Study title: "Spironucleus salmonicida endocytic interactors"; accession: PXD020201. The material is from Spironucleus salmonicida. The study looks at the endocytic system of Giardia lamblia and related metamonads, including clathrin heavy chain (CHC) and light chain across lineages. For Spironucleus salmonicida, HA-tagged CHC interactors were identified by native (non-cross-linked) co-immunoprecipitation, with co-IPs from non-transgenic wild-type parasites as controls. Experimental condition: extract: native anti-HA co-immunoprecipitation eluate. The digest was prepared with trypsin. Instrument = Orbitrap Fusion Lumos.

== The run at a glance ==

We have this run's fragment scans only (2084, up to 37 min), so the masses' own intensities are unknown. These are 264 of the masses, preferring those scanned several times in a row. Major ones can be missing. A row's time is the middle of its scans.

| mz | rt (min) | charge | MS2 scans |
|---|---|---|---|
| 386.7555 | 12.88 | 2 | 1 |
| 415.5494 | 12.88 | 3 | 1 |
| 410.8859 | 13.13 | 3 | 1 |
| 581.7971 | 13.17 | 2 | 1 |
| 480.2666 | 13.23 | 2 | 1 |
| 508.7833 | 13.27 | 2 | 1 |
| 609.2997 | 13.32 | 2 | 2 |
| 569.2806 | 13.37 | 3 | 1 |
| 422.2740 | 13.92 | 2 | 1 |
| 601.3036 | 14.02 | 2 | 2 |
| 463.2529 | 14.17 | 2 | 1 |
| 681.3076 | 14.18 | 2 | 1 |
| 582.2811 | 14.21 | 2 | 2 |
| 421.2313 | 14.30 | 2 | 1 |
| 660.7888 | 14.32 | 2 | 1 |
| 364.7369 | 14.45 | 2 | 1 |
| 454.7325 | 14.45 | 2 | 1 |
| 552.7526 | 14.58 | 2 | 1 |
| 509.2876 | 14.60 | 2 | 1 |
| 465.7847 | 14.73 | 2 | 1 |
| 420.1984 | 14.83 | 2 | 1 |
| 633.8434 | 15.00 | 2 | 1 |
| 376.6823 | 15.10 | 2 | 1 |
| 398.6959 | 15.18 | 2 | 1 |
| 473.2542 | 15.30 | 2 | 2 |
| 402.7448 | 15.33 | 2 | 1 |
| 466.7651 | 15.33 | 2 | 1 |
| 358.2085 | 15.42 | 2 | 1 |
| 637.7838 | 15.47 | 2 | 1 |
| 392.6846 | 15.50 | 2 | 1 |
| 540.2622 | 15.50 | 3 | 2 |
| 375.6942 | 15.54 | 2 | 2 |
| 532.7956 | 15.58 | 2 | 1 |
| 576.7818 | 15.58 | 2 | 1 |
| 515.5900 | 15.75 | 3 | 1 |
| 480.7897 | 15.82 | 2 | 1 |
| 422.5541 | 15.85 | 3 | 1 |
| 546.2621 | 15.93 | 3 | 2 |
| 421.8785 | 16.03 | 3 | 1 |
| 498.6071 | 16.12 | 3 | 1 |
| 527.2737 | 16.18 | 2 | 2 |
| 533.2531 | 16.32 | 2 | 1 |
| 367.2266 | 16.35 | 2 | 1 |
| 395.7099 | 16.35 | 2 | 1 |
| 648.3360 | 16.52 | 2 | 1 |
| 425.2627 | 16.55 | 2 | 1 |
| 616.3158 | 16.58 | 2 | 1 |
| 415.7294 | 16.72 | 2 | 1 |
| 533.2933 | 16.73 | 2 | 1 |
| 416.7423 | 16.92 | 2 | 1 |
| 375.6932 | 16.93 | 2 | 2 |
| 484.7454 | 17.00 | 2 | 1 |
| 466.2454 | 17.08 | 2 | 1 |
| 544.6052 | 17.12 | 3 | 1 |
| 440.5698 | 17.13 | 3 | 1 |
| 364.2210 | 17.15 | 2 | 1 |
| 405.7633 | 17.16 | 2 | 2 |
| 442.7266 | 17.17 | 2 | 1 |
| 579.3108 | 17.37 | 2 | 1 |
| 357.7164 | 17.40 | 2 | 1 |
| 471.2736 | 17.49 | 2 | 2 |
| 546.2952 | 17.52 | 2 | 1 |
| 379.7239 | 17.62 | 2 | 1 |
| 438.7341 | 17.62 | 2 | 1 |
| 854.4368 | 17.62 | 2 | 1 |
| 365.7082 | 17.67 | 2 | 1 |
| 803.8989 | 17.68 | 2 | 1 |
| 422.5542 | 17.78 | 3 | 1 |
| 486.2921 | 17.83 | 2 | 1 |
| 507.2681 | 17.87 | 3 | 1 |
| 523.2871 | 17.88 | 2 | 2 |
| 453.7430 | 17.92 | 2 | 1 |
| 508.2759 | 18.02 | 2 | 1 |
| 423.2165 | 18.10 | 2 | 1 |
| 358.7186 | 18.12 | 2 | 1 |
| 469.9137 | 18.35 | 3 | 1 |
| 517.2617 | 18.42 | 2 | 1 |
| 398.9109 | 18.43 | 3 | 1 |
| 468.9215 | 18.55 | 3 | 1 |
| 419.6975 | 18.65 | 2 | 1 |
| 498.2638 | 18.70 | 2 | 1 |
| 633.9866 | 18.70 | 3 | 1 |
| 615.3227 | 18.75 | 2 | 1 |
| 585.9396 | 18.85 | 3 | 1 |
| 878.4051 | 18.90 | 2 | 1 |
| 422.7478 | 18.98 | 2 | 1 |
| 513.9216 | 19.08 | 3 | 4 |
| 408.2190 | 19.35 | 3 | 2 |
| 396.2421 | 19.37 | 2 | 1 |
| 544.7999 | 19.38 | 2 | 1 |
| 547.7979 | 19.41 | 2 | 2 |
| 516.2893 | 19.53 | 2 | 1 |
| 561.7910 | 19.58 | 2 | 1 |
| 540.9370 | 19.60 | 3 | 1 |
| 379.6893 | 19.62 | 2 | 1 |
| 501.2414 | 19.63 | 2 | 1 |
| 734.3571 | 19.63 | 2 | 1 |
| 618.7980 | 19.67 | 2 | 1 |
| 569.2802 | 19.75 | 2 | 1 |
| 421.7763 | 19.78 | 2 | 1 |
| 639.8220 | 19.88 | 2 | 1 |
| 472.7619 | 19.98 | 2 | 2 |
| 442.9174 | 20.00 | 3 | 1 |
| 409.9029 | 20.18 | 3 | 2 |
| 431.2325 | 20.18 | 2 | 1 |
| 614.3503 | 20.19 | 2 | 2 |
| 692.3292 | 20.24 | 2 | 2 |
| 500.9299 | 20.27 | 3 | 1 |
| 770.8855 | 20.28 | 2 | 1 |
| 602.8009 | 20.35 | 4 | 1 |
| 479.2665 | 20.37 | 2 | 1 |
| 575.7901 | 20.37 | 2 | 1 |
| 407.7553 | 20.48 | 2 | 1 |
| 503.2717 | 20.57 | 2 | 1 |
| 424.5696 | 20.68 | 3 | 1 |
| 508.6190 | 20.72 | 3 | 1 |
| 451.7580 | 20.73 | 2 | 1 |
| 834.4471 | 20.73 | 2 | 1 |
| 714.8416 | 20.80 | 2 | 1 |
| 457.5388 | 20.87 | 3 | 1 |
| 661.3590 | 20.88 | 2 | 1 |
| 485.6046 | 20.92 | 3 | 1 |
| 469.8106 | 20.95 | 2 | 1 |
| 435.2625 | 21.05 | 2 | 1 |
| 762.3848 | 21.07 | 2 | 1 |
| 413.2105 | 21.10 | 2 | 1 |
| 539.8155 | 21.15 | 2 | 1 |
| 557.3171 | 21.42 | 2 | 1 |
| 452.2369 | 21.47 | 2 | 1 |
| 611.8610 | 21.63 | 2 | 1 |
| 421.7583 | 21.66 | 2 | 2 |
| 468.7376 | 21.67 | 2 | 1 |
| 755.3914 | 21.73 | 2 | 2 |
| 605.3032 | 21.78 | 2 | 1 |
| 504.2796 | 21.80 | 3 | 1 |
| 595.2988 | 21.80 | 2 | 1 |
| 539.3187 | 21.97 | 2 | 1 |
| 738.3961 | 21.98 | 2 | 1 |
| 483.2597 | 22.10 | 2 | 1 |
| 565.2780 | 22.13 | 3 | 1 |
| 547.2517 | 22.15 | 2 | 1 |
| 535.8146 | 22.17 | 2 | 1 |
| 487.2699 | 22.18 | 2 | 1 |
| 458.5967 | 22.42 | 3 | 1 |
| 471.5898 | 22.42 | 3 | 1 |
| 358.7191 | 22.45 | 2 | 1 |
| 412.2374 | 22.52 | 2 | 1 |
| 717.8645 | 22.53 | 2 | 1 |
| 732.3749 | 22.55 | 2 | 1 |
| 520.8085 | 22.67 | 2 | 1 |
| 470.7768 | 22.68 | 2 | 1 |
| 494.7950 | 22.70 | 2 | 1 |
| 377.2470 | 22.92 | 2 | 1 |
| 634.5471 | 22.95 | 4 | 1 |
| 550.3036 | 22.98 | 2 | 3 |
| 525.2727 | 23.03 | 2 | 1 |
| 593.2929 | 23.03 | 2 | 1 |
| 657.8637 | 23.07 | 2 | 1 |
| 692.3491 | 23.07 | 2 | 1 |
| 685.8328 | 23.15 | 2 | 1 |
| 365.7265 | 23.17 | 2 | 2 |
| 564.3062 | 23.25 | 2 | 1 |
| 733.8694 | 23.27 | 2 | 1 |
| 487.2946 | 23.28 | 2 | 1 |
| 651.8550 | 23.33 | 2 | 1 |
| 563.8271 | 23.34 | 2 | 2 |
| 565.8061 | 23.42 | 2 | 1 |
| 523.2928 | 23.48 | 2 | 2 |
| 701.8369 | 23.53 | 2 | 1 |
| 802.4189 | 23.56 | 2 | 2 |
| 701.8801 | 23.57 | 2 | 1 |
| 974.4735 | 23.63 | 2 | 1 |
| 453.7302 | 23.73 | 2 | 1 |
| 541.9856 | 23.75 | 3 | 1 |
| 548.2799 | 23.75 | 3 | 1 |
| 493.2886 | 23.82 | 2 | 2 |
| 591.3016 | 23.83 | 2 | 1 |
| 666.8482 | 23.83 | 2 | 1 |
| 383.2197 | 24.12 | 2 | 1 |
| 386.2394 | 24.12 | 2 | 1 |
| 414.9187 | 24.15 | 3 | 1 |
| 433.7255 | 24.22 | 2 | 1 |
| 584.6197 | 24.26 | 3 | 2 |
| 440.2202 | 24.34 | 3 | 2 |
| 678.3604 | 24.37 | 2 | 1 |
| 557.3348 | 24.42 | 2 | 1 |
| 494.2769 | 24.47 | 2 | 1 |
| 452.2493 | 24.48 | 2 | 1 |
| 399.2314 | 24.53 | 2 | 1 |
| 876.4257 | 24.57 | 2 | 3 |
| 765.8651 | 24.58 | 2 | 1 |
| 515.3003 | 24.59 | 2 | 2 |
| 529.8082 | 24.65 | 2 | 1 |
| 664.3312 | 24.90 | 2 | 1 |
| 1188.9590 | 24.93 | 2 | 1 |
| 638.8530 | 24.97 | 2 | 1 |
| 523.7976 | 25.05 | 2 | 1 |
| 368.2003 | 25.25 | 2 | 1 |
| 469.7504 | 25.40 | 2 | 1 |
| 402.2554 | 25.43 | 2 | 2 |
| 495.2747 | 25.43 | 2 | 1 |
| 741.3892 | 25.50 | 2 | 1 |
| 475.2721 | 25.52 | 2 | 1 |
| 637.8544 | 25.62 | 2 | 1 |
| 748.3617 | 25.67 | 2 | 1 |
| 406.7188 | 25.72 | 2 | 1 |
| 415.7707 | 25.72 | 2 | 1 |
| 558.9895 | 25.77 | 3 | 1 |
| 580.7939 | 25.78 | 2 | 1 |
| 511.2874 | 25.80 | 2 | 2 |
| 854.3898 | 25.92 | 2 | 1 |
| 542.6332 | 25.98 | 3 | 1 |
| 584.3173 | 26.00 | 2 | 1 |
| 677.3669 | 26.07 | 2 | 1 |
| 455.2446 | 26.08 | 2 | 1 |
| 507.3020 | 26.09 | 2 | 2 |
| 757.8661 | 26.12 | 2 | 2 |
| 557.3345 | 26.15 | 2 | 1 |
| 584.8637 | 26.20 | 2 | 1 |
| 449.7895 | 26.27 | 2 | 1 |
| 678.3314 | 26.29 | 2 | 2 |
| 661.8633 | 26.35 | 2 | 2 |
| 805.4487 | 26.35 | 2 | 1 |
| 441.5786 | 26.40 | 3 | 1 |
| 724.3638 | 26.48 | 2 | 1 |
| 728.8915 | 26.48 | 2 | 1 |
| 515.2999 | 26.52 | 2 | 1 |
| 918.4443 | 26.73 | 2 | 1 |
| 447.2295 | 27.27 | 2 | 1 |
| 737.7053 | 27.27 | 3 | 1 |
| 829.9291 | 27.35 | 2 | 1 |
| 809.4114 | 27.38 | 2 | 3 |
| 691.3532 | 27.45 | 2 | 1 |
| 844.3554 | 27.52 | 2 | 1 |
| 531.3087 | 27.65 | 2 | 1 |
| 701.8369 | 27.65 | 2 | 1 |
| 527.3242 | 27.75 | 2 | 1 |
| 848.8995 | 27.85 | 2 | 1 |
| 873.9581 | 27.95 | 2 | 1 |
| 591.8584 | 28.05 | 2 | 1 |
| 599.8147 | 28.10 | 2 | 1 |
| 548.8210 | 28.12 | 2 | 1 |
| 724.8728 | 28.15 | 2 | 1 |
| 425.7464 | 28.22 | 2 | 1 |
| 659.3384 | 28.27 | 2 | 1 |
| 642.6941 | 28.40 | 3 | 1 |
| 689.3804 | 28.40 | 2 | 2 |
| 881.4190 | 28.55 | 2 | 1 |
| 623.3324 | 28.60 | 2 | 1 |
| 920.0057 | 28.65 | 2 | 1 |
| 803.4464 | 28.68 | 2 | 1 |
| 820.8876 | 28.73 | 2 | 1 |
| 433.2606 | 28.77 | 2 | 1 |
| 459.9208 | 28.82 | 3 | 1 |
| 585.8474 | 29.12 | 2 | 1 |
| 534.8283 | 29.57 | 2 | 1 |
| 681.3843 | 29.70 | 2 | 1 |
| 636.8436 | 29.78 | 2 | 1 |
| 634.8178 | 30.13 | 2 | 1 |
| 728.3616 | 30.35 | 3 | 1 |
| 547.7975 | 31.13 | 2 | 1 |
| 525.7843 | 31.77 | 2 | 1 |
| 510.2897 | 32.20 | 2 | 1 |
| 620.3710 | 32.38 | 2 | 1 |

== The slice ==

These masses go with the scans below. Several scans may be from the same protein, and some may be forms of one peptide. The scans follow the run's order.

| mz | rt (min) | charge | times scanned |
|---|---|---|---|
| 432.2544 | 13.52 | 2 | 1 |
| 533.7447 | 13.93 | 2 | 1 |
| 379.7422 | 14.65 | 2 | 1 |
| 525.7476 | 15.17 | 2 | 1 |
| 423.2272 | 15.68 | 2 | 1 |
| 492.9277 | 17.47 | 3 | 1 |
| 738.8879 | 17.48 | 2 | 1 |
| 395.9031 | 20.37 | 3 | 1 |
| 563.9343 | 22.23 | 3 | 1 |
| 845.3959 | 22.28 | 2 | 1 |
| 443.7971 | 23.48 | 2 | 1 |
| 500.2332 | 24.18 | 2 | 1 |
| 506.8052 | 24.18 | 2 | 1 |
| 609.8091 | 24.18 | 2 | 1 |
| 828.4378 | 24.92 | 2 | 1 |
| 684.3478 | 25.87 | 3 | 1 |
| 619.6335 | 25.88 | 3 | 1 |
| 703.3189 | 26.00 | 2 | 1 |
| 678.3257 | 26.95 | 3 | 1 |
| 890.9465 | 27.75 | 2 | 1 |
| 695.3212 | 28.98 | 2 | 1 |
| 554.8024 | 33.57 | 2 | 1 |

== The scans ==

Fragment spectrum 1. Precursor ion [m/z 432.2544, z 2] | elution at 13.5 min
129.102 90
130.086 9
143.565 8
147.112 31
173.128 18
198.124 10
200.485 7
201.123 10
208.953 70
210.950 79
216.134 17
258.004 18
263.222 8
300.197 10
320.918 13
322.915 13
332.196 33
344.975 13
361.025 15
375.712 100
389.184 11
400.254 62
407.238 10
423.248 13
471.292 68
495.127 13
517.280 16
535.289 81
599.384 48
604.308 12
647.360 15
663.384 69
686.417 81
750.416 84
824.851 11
Possible sequences:
- LSKGM[Oxidation]LAK | 0.80
Protein: Polyadenylate-binding protein (SS50377_17927, V6LEA5), if the peptide is right
Fragment annotation: 129.102 y1-H2O, 130.086 y1-NH3, 147.112 y1, 173.128 a2, 201.123 b2, 300.197 y6-CH4SO 2+, 332.196 y6 2+, 375.712 y7 2+, 389.184 int GM[Oxidation]LA, 400.254 precursor-CH4SO 2+, 423.248 precursor-H2O 2+, 471.292 y5-CH4SO, 535.289 y5, 599.384 y6-CH4SO, 663.384 y6, 686.417 y7-CH4SO, 750.416 y7

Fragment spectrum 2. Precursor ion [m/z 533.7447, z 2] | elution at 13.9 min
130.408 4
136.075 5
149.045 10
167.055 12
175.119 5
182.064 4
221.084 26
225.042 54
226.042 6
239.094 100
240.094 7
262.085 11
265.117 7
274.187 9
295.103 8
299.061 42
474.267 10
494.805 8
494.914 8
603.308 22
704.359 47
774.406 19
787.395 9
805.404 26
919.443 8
Possible sequences:
- M[Oxidation]NTTEAEVR | 0.99
Protein: Polyadenylate-binding protein (SS50377_17927, V6LEA5)
Fragment annotation: 175.119 y1, 262.085 b2, 274.187 y2, 474.267 y4, 603.308 y5, 704.359 y6, 787.395 y7-H2O, 805.404 y7, 919.443 y8

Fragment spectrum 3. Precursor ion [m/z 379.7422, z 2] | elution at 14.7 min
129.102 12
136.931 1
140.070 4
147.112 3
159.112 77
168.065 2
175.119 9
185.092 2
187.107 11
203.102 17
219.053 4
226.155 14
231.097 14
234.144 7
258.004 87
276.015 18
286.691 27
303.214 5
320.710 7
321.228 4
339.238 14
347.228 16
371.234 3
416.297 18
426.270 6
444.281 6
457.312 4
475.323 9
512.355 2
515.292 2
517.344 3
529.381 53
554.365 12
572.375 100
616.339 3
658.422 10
Possible sequences:
- SVPKLSK | 0.90
Protein: Polyadenylate-binding protein (SS50377_17927, V6LEA5)
Fragment annotation: 129.102 y1-H2O, 147.112 y1, 159.112 a2, 187.107 b2, 226.155 int PK, 234.144 y2, 286.691 y5 2+, 339.238 int PKL, 347.228 y3, 426.270 int PKLS, 457.312 y4-H2O, 475.323 y4, 554.365 y5-H2O, 572.375 y5

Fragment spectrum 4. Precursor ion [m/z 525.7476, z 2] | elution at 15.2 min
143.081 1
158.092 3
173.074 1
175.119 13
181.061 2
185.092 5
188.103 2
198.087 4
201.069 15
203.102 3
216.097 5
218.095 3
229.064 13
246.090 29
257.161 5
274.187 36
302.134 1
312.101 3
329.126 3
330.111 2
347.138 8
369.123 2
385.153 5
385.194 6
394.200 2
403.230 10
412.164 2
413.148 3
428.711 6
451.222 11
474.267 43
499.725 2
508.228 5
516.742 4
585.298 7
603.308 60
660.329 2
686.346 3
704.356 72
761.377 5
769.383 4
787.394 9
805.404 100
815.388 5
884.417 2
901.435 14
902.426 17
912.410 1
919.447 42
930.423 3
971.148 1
Compared with scan 2, this peptide measures about 15.99 Da lighter. Recurring here: that scan's y1, y2, y4, y5, y6, y7 and y8. Moved by the same mass: scan 2's b2 to 246.090.
Possible sequences:
- MNTTEAEVR | 0.99
Protein: Polyadenylate-binding protein (SS50377_17927, V6LEA5)
Fragment annotation: 158.092 y1-NH3, 175.119 y1, 185.092 int TT-H2O, 188.103 int NT-CO, 198.087 int NT-H2O, 203.102 int TT, 216.097 int NT, 218.095 a2, 229.064 b2-NH3, 246.090 b2, 257.161 y2-NH3, 274.187 y2, 302.134 int TEA, 329.126 b3-H2O, 330.111 b3-NH3, 347.138 b3, 394.200 y7-H2O 2+, 403.230 y3, 451.222 y8-H2O 2+, 474.267 y4, 516.742 precursor-H2O 2+, 585.298 y5-H2O, 603.308 y5, 686.346 y6-H2O, 704.356 y6, 787.394 y7-H2O, 805.404 y7, 901.435 y8-H2O, 902.426 y8-NH3, 919.447 y8

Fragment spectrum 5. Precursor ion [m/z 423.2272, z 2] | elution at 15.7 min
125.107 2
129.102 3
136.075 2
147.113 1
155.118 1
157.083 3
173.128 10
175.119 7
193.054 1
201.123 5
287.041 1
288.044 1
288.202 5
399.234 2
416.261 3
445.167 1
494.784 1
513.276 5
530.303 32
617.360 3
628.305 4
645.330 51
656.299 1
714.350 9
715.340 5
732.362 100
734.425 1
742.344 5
Possible sequences:
- LSDNQLR | 0.99
Protein: Polyadenylate-binding protein (SS50377_17927, V6LEA5)
Fragment annotation: 173.128 a2, 175.119 y1, 201.123 b2, 288.202 y2, 399.234 y3-NH3, 416.261 y3, 445.167 int SDNQ, 513.276 y4-NH3, 530.303 y4, 628.305 y5-NH3, 645.330 y5, 714.350 y6-H2O, 715.340 y6-NH3, 732.362 y6

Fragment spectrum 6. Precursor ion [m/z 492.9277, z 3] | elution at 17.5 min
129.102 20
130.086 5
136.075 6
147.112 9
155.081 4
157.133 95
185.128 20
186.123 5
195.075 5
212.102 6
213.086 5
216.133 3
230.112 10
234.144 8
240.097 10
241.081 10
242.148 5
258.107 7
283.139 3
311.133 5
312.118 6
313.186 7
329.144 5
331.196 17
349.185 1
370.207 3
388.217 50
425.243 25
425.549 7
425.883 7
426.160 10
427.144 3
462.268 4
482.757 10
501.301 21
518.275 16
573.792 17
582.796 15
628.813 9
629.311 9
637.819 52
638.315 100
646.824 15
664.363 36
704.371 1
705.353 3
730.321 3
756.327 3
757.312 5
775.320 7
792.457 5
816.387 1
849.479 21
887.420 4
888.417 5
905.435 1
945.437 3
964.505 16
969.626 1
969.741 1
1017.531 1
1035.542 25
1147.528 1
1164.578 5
Possible sequences:
- AIQEADGKYLGPSK | 0.99
Protein: Polyadenylate-binding protein (SS50377_17927, V6LEA5)
Fragment annotation: 129.102 y1-H2O, 130.086 y1-NH3, 136.075 Imm-Y, 147.112 y1, 155.081 int GP, 157.133 a2, 185.128 b2, 186.123 int GK, 216.133 y2-H2O, 230.112 int QE-CO, 234.144 y2, 240.097 int QE-H2O, 242.148 y5-H2O 2+, 258.107 int QE, 311.133 int QEA-H2O, 313.186 b3, 329.144 int QEA, 331.196 y3, 349.185 int GKY, 370.207 y4-H2O, 388.217 y4, 425.243 y8 2+, 462.268 int GKYL, 482.757 y9 2+, 501.301 y5, 518.275 y10 2+, 573.792 b11 2+, 582.796 y11 2+, 637.819 y12-H2O 2+, 638.315 y12-NH3 2+, 646.824 y12 2+, 664.363 y6, 792.457 y7, 849.479 y8, 964.505 y9, 1017.531 y10-H2O, 1035.542 y10, 1164.578 y11

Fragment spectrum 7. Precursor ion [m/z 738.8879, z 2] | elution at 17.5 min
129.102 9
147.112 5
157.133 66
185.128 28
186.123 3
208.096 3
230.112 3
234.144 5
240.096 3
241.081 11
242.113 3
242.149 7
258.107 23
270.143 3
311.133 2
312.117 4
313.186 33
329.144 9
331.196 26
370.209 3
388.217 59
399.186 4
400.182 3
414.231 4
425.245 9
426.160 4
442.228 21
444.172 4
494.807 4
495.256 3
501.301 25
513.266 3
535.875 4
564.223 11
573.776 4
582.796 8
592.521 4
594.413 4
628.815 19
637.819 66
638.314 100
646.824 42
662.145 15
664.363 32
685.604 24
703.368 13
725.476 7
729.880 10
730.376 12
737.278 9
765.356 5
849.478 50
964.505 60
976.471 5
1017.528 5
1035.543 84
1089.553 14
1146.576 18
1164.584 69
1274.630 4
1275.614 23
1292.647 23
Same neutral mass as scan 6, in a different charge state and at about the same time. Shared peaks include scan 6's y6, y8, y8 2+, y9, y10, y11, y11 2+ and y12 2+.
Possible sequences:
- AIQEADGKYLGPSK | 0.99
Protein: Polyadenylate-binding protein (SS50377_17927, V6LEA5)
Fragment annotation: 129.102 y1-H2O, 147.112 y1, 157.133 a2, 185.128 b2, 186.123 int GK, 230.112 int QE-CO, 234.144 y2, 240.096 int QE-H2O, 242.113 int GPS, 242.149 int IQ, 258.107 int QE, 311.133 int QEA-H2O, 313.186 b3, 329.144 int QEA, 331.196 y3, 370.209 y4-H2O, 388.217 y4, 414.231 a4, 425.245 y8 2+, 442.228 b4, 444.172 int QEAD, 495.256 b5-H2O, 501.301 y5, 513.266 b5, 582.796 y11 2+, 637.819 y12-H2O 2+, 638.314 y12-NH3 2+, 646.824 y12 2+, 664.363 y6, 703.368 y13 2+, 729.880 precursor-H2O 2+, 730.376 precursor-NH3 2+, 849.478 y8, 964.505 y9, 976.471 b9, 1017.528 y10-H2O, 1035.543 y10, 1089.553 b10, 1146.576 b11, 1164.584 y11, 1274.630 y12-H2O, 1275.614 y12-NH3, 1292.647 y12

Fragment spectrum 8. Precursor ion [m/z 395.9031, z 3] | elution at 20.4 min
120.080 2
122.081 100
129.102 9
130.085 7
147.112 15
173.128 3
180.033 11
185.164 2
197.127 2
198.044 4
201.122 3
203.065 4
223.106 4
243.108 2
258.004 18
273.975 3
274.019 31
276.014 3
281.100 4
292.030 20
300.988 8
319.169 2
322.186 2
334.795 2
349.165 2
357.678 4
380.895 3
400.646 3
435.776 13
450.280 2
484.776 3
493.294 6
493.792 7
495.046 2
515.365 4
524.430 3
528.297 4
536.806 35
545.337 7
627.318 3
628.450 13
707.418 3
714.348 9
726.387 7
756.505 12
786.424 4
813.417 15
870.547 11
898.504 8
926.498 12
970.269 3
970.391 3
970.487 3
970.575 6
Compared with scan 5, this peptide measures about 340.25 Da heavier. Shared peaks include scan 5's b2. Moved by the same mass: scan 5's y1 to 515.365 (y4 here), y2 to 628.450 (y5 here), y3 to 756.505 (y6 here), y4 to 870.547 (y7 here).
Possible sequences:
- LSDNQLRVIK | 0.99
Protein: Polyadenylate-binding protein (SS50377_17927, V6LEA5)
Fragment annotation: 129.102 y1-H2O, 130.085 y1-NH3, 147.112 y1, 173.128 a2, 201.122 b2, 435.776 y7 2+, 484.776 y8-NH3 2+, 493.294 y8 2+, 493.792 y8 2+ isotope, 515.365 y4, 528.297 y9-NH3 2+, 536.806 y9 2+, 628.450 y5, 756.505 y6, 870.547 y7, 898.504 a8, 926.498 b8

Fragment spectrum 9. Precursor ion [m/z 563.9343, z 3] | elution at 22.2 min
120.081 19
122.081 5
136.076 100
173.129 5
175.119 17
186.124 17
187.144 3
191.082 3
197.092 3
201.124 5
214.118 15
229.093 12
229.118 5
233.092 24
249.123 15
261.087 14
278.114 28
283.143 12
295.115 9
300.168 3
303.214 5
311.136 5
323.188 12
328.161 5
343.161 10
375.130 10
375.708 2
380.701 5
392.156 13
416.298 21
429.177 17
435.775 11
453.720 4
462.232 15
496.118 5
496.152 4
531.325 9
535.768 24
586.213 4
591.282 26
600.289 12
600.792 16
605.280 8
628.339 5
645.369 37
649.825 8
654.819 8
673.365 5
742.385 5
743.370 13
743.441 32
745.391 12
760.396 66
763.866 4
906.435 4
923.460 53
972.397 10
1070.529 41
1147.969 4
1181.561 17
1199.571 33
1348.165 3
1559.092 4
Possible sequences:
- YNNVEFYDNDLKR | 0.99
Protein: Uncharacterized protein (SS50377_12672, V6LU02)
Fragment annotation: 120.081 Imm-F, 136.076 Imm-Y, 175.119 y1, 186.124 int NV-CO, 201.124 int VE-CO, 214.118 int NV, 229.093 int NN, 229.118 int VE, 261.087 b2-NH3, 278.114 b2, 303.214 y2, 323.188 y5 2+, 328.161 int NNV, 343.161 int NVE, 375.130 b3-NH3, 380.701 y6 2+, 392.156 b3, 416.298 y3, 453.720 y7-NH3 2+, 462.232 y7 2+, 531.325 y4, 535.768 y8 2+, 591.282 y9-H2O 2+, 600.289 y9 2+, 600.792 y9 2+ isotope, 628.339 y5-NH3, 645.369 y5, 649.825 y10 2+, 742.385 y6-H2O, 743.370 y6-NH3, 760.396 y6, 763.866 y12 2+, 906.435 y7-NH3, 923.460 y7, 1070.529 y8, 1181.561 y9-H2O, 1199.571 y9

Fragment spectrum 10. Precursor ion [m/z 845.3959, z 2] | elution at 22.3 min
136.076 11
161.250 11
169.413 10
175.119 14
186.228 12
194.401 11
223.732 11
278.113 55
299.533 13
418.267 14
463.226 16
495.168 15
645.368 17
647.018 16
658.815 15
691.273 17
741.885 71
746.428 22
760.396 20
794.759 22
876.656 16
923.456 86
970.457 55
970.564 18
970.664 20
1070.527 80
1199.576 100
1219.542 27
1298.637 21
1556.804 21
Same neutral mass as scan 9, at another charge and at about the same time. Shared peaks include that scan's b2, y1, y5, y6, y7, y8 and y9.
Possible sequences:
- YNNVEFYDNDLKR | 0.99
Protein: Uncharacterized protein (SS50377_12672, V6LU02)
Fragment annotation: 136.076 Imm-Y, 175.119 y1, 278.113 b2, 645.368 y5, 760.396 y6, 923.456 y7, 1070.527 y8, 1199.576 y9, 1298.637 y10

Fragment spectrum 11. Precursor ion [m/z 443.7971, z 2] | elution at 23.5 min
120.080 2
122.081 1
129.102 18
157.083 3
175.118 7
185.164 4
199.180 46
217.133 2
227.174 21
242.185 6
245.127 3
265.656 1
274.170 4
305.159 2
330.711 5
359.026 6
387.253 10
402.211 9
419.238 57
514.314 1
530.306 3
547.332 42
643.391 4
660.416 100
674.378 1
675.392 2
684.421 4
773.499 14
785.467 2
Possible sequences:
- IIIKPFR | 0.99
Protein: Polyadenylate-binding protein (SS50377_17927, V6LEA5)
Fragment annotation: 120.080 Imm-F, 175.118 y1, 199.180 a2, 217.133 int PF-CO, 227.174 b2, 242.185 int IK, 245.127 int PF, 265.656 y4-NH3 2+, 274.170 y4 2+, 305.159 y2-NH3, 330.711 y5 2+, 387.253 y6 2+, 402.211 y3-NH3, 419.238 y3, 530.306 y4-NH3, 547.332 y4, 643.391 y5-NH3, 660.416 y5, 773.499 y6

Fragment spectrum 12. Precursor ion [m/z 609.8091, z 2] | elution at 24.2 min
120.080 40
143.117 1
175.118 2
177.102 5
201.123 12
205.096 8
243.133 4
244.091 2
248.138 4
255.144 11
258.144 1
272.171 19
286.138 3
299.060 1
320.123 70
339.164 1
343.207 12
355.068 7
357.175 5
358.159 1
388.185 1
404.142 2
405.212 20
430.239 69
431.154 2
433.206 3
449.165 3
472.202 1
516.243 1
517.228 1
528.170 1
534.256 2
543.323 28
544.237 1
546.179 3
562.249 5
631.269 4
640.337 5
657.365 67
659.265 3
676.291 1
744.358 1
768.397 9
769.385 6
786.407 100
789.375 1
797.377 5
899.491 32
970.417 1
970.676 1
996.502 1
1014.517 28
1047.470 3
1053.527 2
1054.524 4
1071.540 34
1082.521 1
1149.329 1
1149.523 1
Possible sequences:
- FGDIENISAPR | 0.99
Protein: Polyadenylate-binding protein (SS50377_17927, V6LEA5)
Fragment annotation: 120.080 Imm-F, 175.118 y1, 177.102 a2, 201.123 int IS, 205.096 b2, 243.133 int IE, 244.091 int EN, 255.144 y2-NH3, 272.171 y2, 286.138 int GDI, 320.123 b3, 339.164 int IEN-H2O, 343.207 y3, 357.175 int IEN, 358.159 int DIE, 405.212 a4, 430.239 y4, 433.206 b4, 472.202 int DIEN, 534.256 a5, 543.323 y5, 544.237 b5-H2O, 562.249 b5, 640.337 y6-NH3, 657.365 y6, 659.265 b6-NH3, 676.291 b6, 768.397 y7-H2O, 769.385 y7-NH3, 786.407 y7, 789.375 b7, 899.491 y8, 996.502 y9-H2O, 1014.517 y9, 1053.527 y10-H2O, 1071.540 y10

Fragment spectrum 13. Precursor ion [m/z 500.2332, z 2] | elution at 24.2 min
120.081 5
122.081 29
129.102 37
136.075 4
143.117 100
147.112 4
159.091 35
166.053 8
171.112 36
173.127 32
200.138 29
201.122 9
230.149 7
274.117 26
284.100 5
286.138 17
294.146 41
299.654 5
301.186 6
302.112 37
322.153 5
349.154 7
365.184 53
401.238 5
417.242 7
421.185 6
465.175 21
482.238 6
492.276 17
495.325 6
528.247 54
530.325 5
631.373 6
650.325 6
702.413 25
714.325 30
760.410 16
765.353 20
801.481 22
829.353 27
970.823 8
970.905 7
Possible sequences:
- GLDWYAKM[Oxidation] | 0.99
Protein: Rubrerythrin 1 (SS50377_11266, V6LWN8)
Fragment annotation: 136.075 Imm-Y, 143.117 a2, 159.091 Imm-W, 166.053 y1, 171.112 b2, 200.138 int AK, 230.149 y2-CH4SO, 274.117 int DW-CO, 286.138 b3, 294.146 y2, 301.186 y3-CH4SO, 302.112 int DW, 349.154 y5-NH3 2+, 365.184 y3, 421.185 int WYA, 465.175 int DWY, 528.247 y4, 650.325 y5-CH4SO, 714.325 y5, 765.353 y6-CH4SO, 829.353 y6

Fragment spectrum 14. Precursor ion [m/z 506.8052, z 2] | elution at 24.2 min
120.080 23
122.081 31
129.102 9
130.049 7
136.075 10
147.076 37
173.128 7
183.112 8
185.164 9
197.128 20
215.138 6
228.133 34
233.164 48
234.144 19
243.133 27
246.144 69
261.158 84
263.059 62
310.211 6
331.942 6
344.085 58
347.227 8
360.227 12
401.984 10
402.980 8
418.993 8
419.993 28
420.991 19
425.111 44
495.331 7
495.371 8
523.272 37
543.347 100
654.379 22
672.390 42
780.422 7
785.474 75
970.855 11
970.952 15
Possible sequences:
- AGVLEPVISK | 0.99
Protein: TCP-1 chaperonin subunit alpha (SS50377_12985, V6M1G6)
Fragment annotation: 129.102 y1-H2O, 228.133 b3, 234.144 y2, 310.211 int PVI, 347.227 y3, 543.347 y5, 654.379 y6-H2O, 672.390 y6, 785.474 y7

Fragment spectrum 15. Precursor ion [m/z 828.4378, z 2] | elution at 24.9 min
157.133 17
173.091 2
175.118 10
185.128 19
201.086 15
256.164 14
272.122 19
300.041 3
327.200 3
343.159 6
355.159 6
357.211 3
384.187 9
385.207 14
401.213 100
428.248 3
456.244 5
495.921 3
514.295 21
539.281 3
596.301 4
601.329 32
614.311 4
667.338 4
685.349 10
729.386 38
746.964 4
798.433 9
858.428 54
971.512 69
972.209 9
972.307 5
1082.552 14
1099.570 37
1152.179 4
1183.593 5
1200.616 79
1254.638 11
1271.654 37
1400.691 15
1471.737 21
Possible sequences:
- AIAEATQLEQSLPER | 0.90
Protein: Polyadenylate-binding protein (SS50377_17927, V6LEA5)
Fragment annotation: 157.133 a2, 173.091 int AT, 175.118 y1, 185.128 b2, 201.086 int AE, 256.164 b3, 272.122 int AEA, 357.211 a4, 384.187 y3-NH3, 385.207 b4, 401.213 y3, 428.248 a5, 456.244 b5, 514.295 y4, 539.281 b6-H2O, 601.329 y5, 667.338 b7-H2O, 685.349 b7, 729.386 y6, 798.433 b8, 858.428 y7, 971.512 y8, 1082.552 y9-NH3, 1099.570 y9, 1183.593 y10-NH3, 1200.616 y10, 1254.638 y11-NH3, 1271.654 y11, 1400.691 y12, 1471.737 y13

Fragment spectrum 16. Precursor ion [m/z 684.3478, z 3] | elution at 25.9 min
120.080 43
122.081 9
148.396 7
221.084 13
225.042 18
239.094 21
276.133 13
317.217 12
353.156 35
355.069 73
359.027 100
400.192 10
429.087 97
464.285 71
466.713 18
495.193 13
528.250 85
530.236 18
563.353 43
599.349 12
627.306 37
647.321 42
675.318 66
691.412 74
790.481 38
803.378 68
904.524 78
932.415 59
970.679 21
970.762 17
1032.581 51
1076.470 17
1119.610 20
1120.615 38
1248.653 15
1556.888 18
Possible sequences:
- NREQFQESGANVQVFGLK | 0.99
Protein: Polyadenylate-binding protein (SS50377_17927, V6LEA5)
Fragment annotation: 120.080 Imm-F, 276.133 int QF, 317.217 y3, 400.192 b3, 464.285 y4, 466.713 b7 2+, 528.250 b4, 563.353 y5, 647.321 a5, 675.318 b5, 691.412 y6, 790.481 y7, 803.378 b6, 904.524 y8, 932.415 b7, 1032.581 y10, 1076.470 b9, 1119.610 y11, 1248.653 y12

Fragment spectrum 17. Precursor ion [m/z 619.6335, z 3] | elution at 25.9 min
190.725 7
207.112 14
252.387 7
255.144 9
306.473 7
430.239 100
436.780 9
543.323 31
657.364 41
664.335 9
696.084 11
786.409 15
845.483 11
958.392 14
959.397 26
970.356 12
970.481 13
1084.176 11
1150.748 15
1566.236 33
Relative to scan 12, the neutral mass is about 638.28 Da heavier. The peaks in common include scan 12's y4, y5, y6 and y7. Shifted by that mass: that scan's b3 to 958.392 (b8 here).
Possible sequences:
- SFM[Oxidation]EKFGDIENISAPR | 0.90
Protein: Polyadenylate-binding protein (SS50377_17927, V6LEA5)
Fragment annotation: 207.112 a2, 255.144 y2-NH3, 430.239 y4, 543.323 y5, 657.364 y6, 786.409 y7, 958.392 b8

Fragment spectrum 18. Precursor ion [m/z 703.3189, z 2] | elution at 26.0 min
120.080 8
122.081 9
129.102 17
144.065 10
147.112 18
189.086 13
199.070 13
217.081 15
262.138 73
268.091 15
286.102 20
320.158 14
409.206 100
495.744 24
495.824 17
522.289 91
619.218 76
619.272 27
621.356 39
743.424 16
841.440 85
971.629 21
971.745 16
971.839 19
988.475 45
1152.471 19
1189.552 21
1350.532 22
Possible sequences:
- DTSNM[Oxidation]GYVLFDK | 0.99
Protein: Polyadenylate-binding protein (SS50377_17927, V6LEA5)
Fragment annotation: 120.080 Imm-F, 129.102 y1-H2O, 147.112 y1, 189.086 a2, 199.070 b2-H2O, 217.081 b2, 262.138 y2, 286.102 b3-H2O, 320.158 int GYV, 409.206 y3, 522.289 y4, 621.356 y5, 841.440 y7, 988.475 y8, 1189.552 y10

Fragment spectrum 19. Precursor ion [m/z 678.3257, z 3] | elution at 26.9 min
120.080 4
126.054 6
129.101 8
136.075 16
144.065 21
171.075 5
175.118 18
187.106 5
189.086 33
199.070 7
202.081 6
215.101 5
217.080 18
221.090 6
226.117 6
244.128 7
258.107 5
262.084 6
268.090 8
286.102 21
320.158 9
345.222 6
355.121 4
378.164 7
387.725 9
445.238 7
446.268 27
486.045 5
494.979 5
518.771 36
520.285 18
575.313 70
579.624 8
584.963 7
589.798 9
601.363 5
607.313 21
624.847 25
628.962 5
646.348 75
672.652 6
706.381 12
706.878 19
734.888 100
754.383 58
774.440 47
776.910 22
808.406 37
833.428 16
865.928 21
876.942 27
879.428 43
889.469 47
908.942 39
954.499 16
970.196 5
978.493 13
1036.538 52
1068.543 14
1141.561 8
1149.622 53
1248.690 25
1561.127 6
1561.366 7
Compared with scan 18, the neutral mass is about 627.33 Da heavier. Recurring here: that scan's b2. Shifted by that mass: scan 18's y1 to 774.440 (y7 here), y2 to 889.469 (y8 here), y3 to 1036.538 (y9 here), y4 to 1149.622 (y10 here), y5 to 1248.690 (y11 here).
Possible sequences:
- DTSNM[Oxidation]GYVLFDKAETAVR | 0.99
Protein: Polyadenylate-binding protein (SS50377_17927, V6LEA5)
Fragment annotation: 120.080 Imm-F, 136.075 Imm-Y, 175.118 y1, 189.086 a2, 199.070 b2-H2O, 202.081 int SN, 217.080 b2, 221.090 int GY, 244.128 int DK, 262.084 int NM[Oxidation], 286.102 b3-H2O, 320.158 int GYV, 345.222 y3, 387.725 y7 2+, 445.238 y8 2+, 446.268 y4, 518.771 y9 2+, 575.313 y5, 624.847 y11 2+, 646.348 y6, 672.652 precursor-NH3 3+, 706.381 y12 2+, 706.878 y12 2+ isotope, 734.888 y13 2+, 774.440 y7, 808.406 y14 2+, 876.942 y16-CH4SO 2+, 889.469 y8, 908.942 y16 2+, 1036.538 y9, 1149.622 y10, 1248.690 y11
Likely interfering peptide: ASQNSIFSPTFR/2 at m/z 677.84, with 520.285 y4, 607.313 y5, 754.383 y6, 954.499 y8, 1068.543 y9

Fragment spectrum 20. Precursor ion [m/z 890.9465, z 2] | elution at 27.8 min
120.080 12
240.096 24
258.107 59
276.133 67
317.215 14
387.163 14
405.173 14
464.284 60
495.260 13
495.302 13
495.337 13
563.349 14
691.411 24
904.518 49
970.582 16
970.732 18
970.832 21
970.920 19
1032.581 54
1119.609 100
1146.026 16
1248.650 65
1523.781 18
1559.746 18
Compared with scan 16, the neutral mass is about 270.14 Da lighter. Shared peaks include that scan's y3, y4, y5, y6, y8, y10, y11 and y12. Moved by the same mass: that scan's b4 to 258.107 (b2 here), b5 to 405.173 (b3 here).
Possible sequences:
- EQFQESGANVQVFGLK | 0.99
Protein: Polyadenylate-binding protein (SS50377_17927, V6LEA5)
Fragment annotation: 120.080 Imm-F, 240.096 b2-H2O, 258.107 b2, 276.133 int QF, 317.215 y3, 387.163 b3-H2O, 405.173 b3, 464.284 y4, 563.349 y5, 691.411 y6, 904.518 y8, 1032.581 y10, 1119.609 y11, 1248.650 y12, 1523.781 y14

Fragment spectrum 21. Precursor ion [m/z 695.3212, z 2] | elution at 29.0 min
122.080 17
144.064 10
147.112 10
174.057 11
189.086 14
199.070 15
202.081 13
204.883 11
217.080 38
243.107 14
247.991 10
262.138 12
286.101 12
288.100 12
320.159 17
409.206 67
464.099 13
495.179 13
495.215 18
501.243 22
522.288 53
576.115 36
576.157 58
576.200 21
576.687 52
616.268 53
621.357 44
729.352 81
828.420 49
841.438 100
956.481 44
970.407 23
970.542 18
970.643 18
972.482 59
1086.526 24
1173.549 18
Relative to scan 18, this peptide measures about 16.00 Da lighter. Shared peaks include that scan's b2, y1, y2, y3, y4, y5 and y7. Moved by the same mass: scan 18's y8 to 972.482, y10 to 1173.549.
Possible sequences:
- DTSNMGYVLFDK | 0.99
Protein: Polyadenylate-binding protein (SS50377_17927, V6LEA5)
Fragment annotation: 147.112 y1, 189.086 a2, 199.070 b2-H2O, 202.081 int SN, 217.080 b2, 262.138 y2, 286.101 b3-H2O, 320.159 int GYV, 409.206 y3, 522.288 y4, 621.357 y5, 841.438 y7, 972.482 y8, 1086.526 y9, 1173.549 y10

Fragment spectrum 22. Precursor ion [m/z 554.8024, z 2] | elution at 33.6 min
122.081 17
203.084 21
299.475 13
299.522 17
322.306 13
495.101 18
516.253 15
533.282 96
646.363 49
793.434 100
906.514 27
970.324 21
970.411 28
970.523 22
Possible sequences:
- AMIFLPNFR | 0.99
Protein: Polyadenylate-binding protein (SS50377_17927, V6LEA5)
Fragment annotation: 203.084 b2, 516.253 y4-NH3, 533.282 y4, 646.363 y5, 793.434 y6, 906.514 y7

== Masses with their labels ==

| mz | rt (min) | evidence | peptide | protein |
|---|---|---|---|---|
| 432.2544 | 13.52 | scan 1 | LSKGM[Oxidation]LAK (uncertain) | Polyadenylate-binding protein (V6LEA5), if the peptide is right |
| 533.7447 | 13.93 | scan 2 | M[Oxidation]NTTEAEVR | Polyadenylate-binding protein (V6LEA5) |
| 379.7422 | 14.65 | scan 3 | SVPKLSK | Polyadenylate-binding protein (V6LEA5) |
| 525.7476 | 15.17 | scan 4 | MNTTEAEVR | Polyadenylate-binding protein (V6LEA5) |
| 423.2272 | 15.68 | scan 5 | LSDNQLR | Polyadenylate-binding protein (V6LEA5) |
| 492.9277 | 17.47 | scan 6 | AIQEADGKYLGPSK | Polyadenylate-binding protein (V6LEA5) |
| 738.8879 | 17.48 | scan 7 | AIQEADGKYLGPSK | Polyadenylate-binding protein (V6LEA5) |
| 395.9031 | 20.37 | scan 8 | LSDNQLRVIK | Polyadenylate-binding protein (V6LEA5) |
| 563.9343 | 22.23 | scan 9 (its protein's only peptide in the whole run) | YNNVEFYDNDLKR | Uncharacterized protein (V6LU02) (rests on one peptide) |
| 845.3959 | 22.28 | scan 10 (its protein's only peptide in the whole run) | YNNVEFYDNDLKR | Uncharacterized protein (V6LU02) (rests on one peptide) |
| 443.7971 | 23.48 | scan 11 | IIIKPFR | Polyadenylate-binding protein (V6LEA5) |
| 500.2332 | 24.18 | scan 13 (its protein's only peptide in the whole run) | GLDWYAKM[Oxidation] | Rubrerythrin 1 (V6LWN8) (rests on one peptide) |
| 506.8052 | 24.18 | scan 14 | AGVLEPVISK | TCP-1 chaperonin subunit alpha (V6M1G6) |
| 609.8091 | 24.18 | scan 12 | FGDIENISAPR | Polyadenylate-binding protein (V6LEA5) |
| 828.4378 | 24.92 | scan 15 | AIAEATQLEQSLPER | Polyadenylate-binding protein (V6LEA5) |
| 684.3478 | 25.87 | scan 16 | NREQFQESGANVQVFGLK | Polyadenylate-binding protein (V6LEA5) |
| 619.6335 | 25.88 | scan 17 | SFM[Oxidation]EKFGDIENISAPR | Polyadenylate-binding protein (V6LEA5) |
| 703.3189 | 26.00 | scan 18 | DTSNM[Oxidation]GYVLFDK | Polyadenylate-binding protein (V6LEA5) |
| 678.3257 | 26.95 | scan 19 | DTSNM[Oxidation]GYVLFDKAETAVR | Polyadenylate-binding protein (V6LEA5) |
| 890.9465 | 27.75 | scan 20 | EQFQESGANVQVFGLK | Polyadenylate-binding protein (V6LEA5) |
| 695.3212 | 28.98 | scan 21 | DTSNMGYVLFDK | Polyadenylate-binding protein (V6LEA5) |
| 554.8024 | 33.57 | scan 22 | AMIFLPNFR | Polyadenylate-binding protein (V6LEA5) |

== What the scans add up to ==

- Scans 2, 3, 4, 5, 6, 7, 8, 11, 12, 15, 16, 17, 18, 19, 20, 21 and 22: 14 peptides of Polyadenylate-binding protein (SS50377_17927, V6LEA5). These scans cover residues 85-93, 136-174, 270-276, 290-332 and 357-381 of its 405 residues. Scan 1 may belong here too.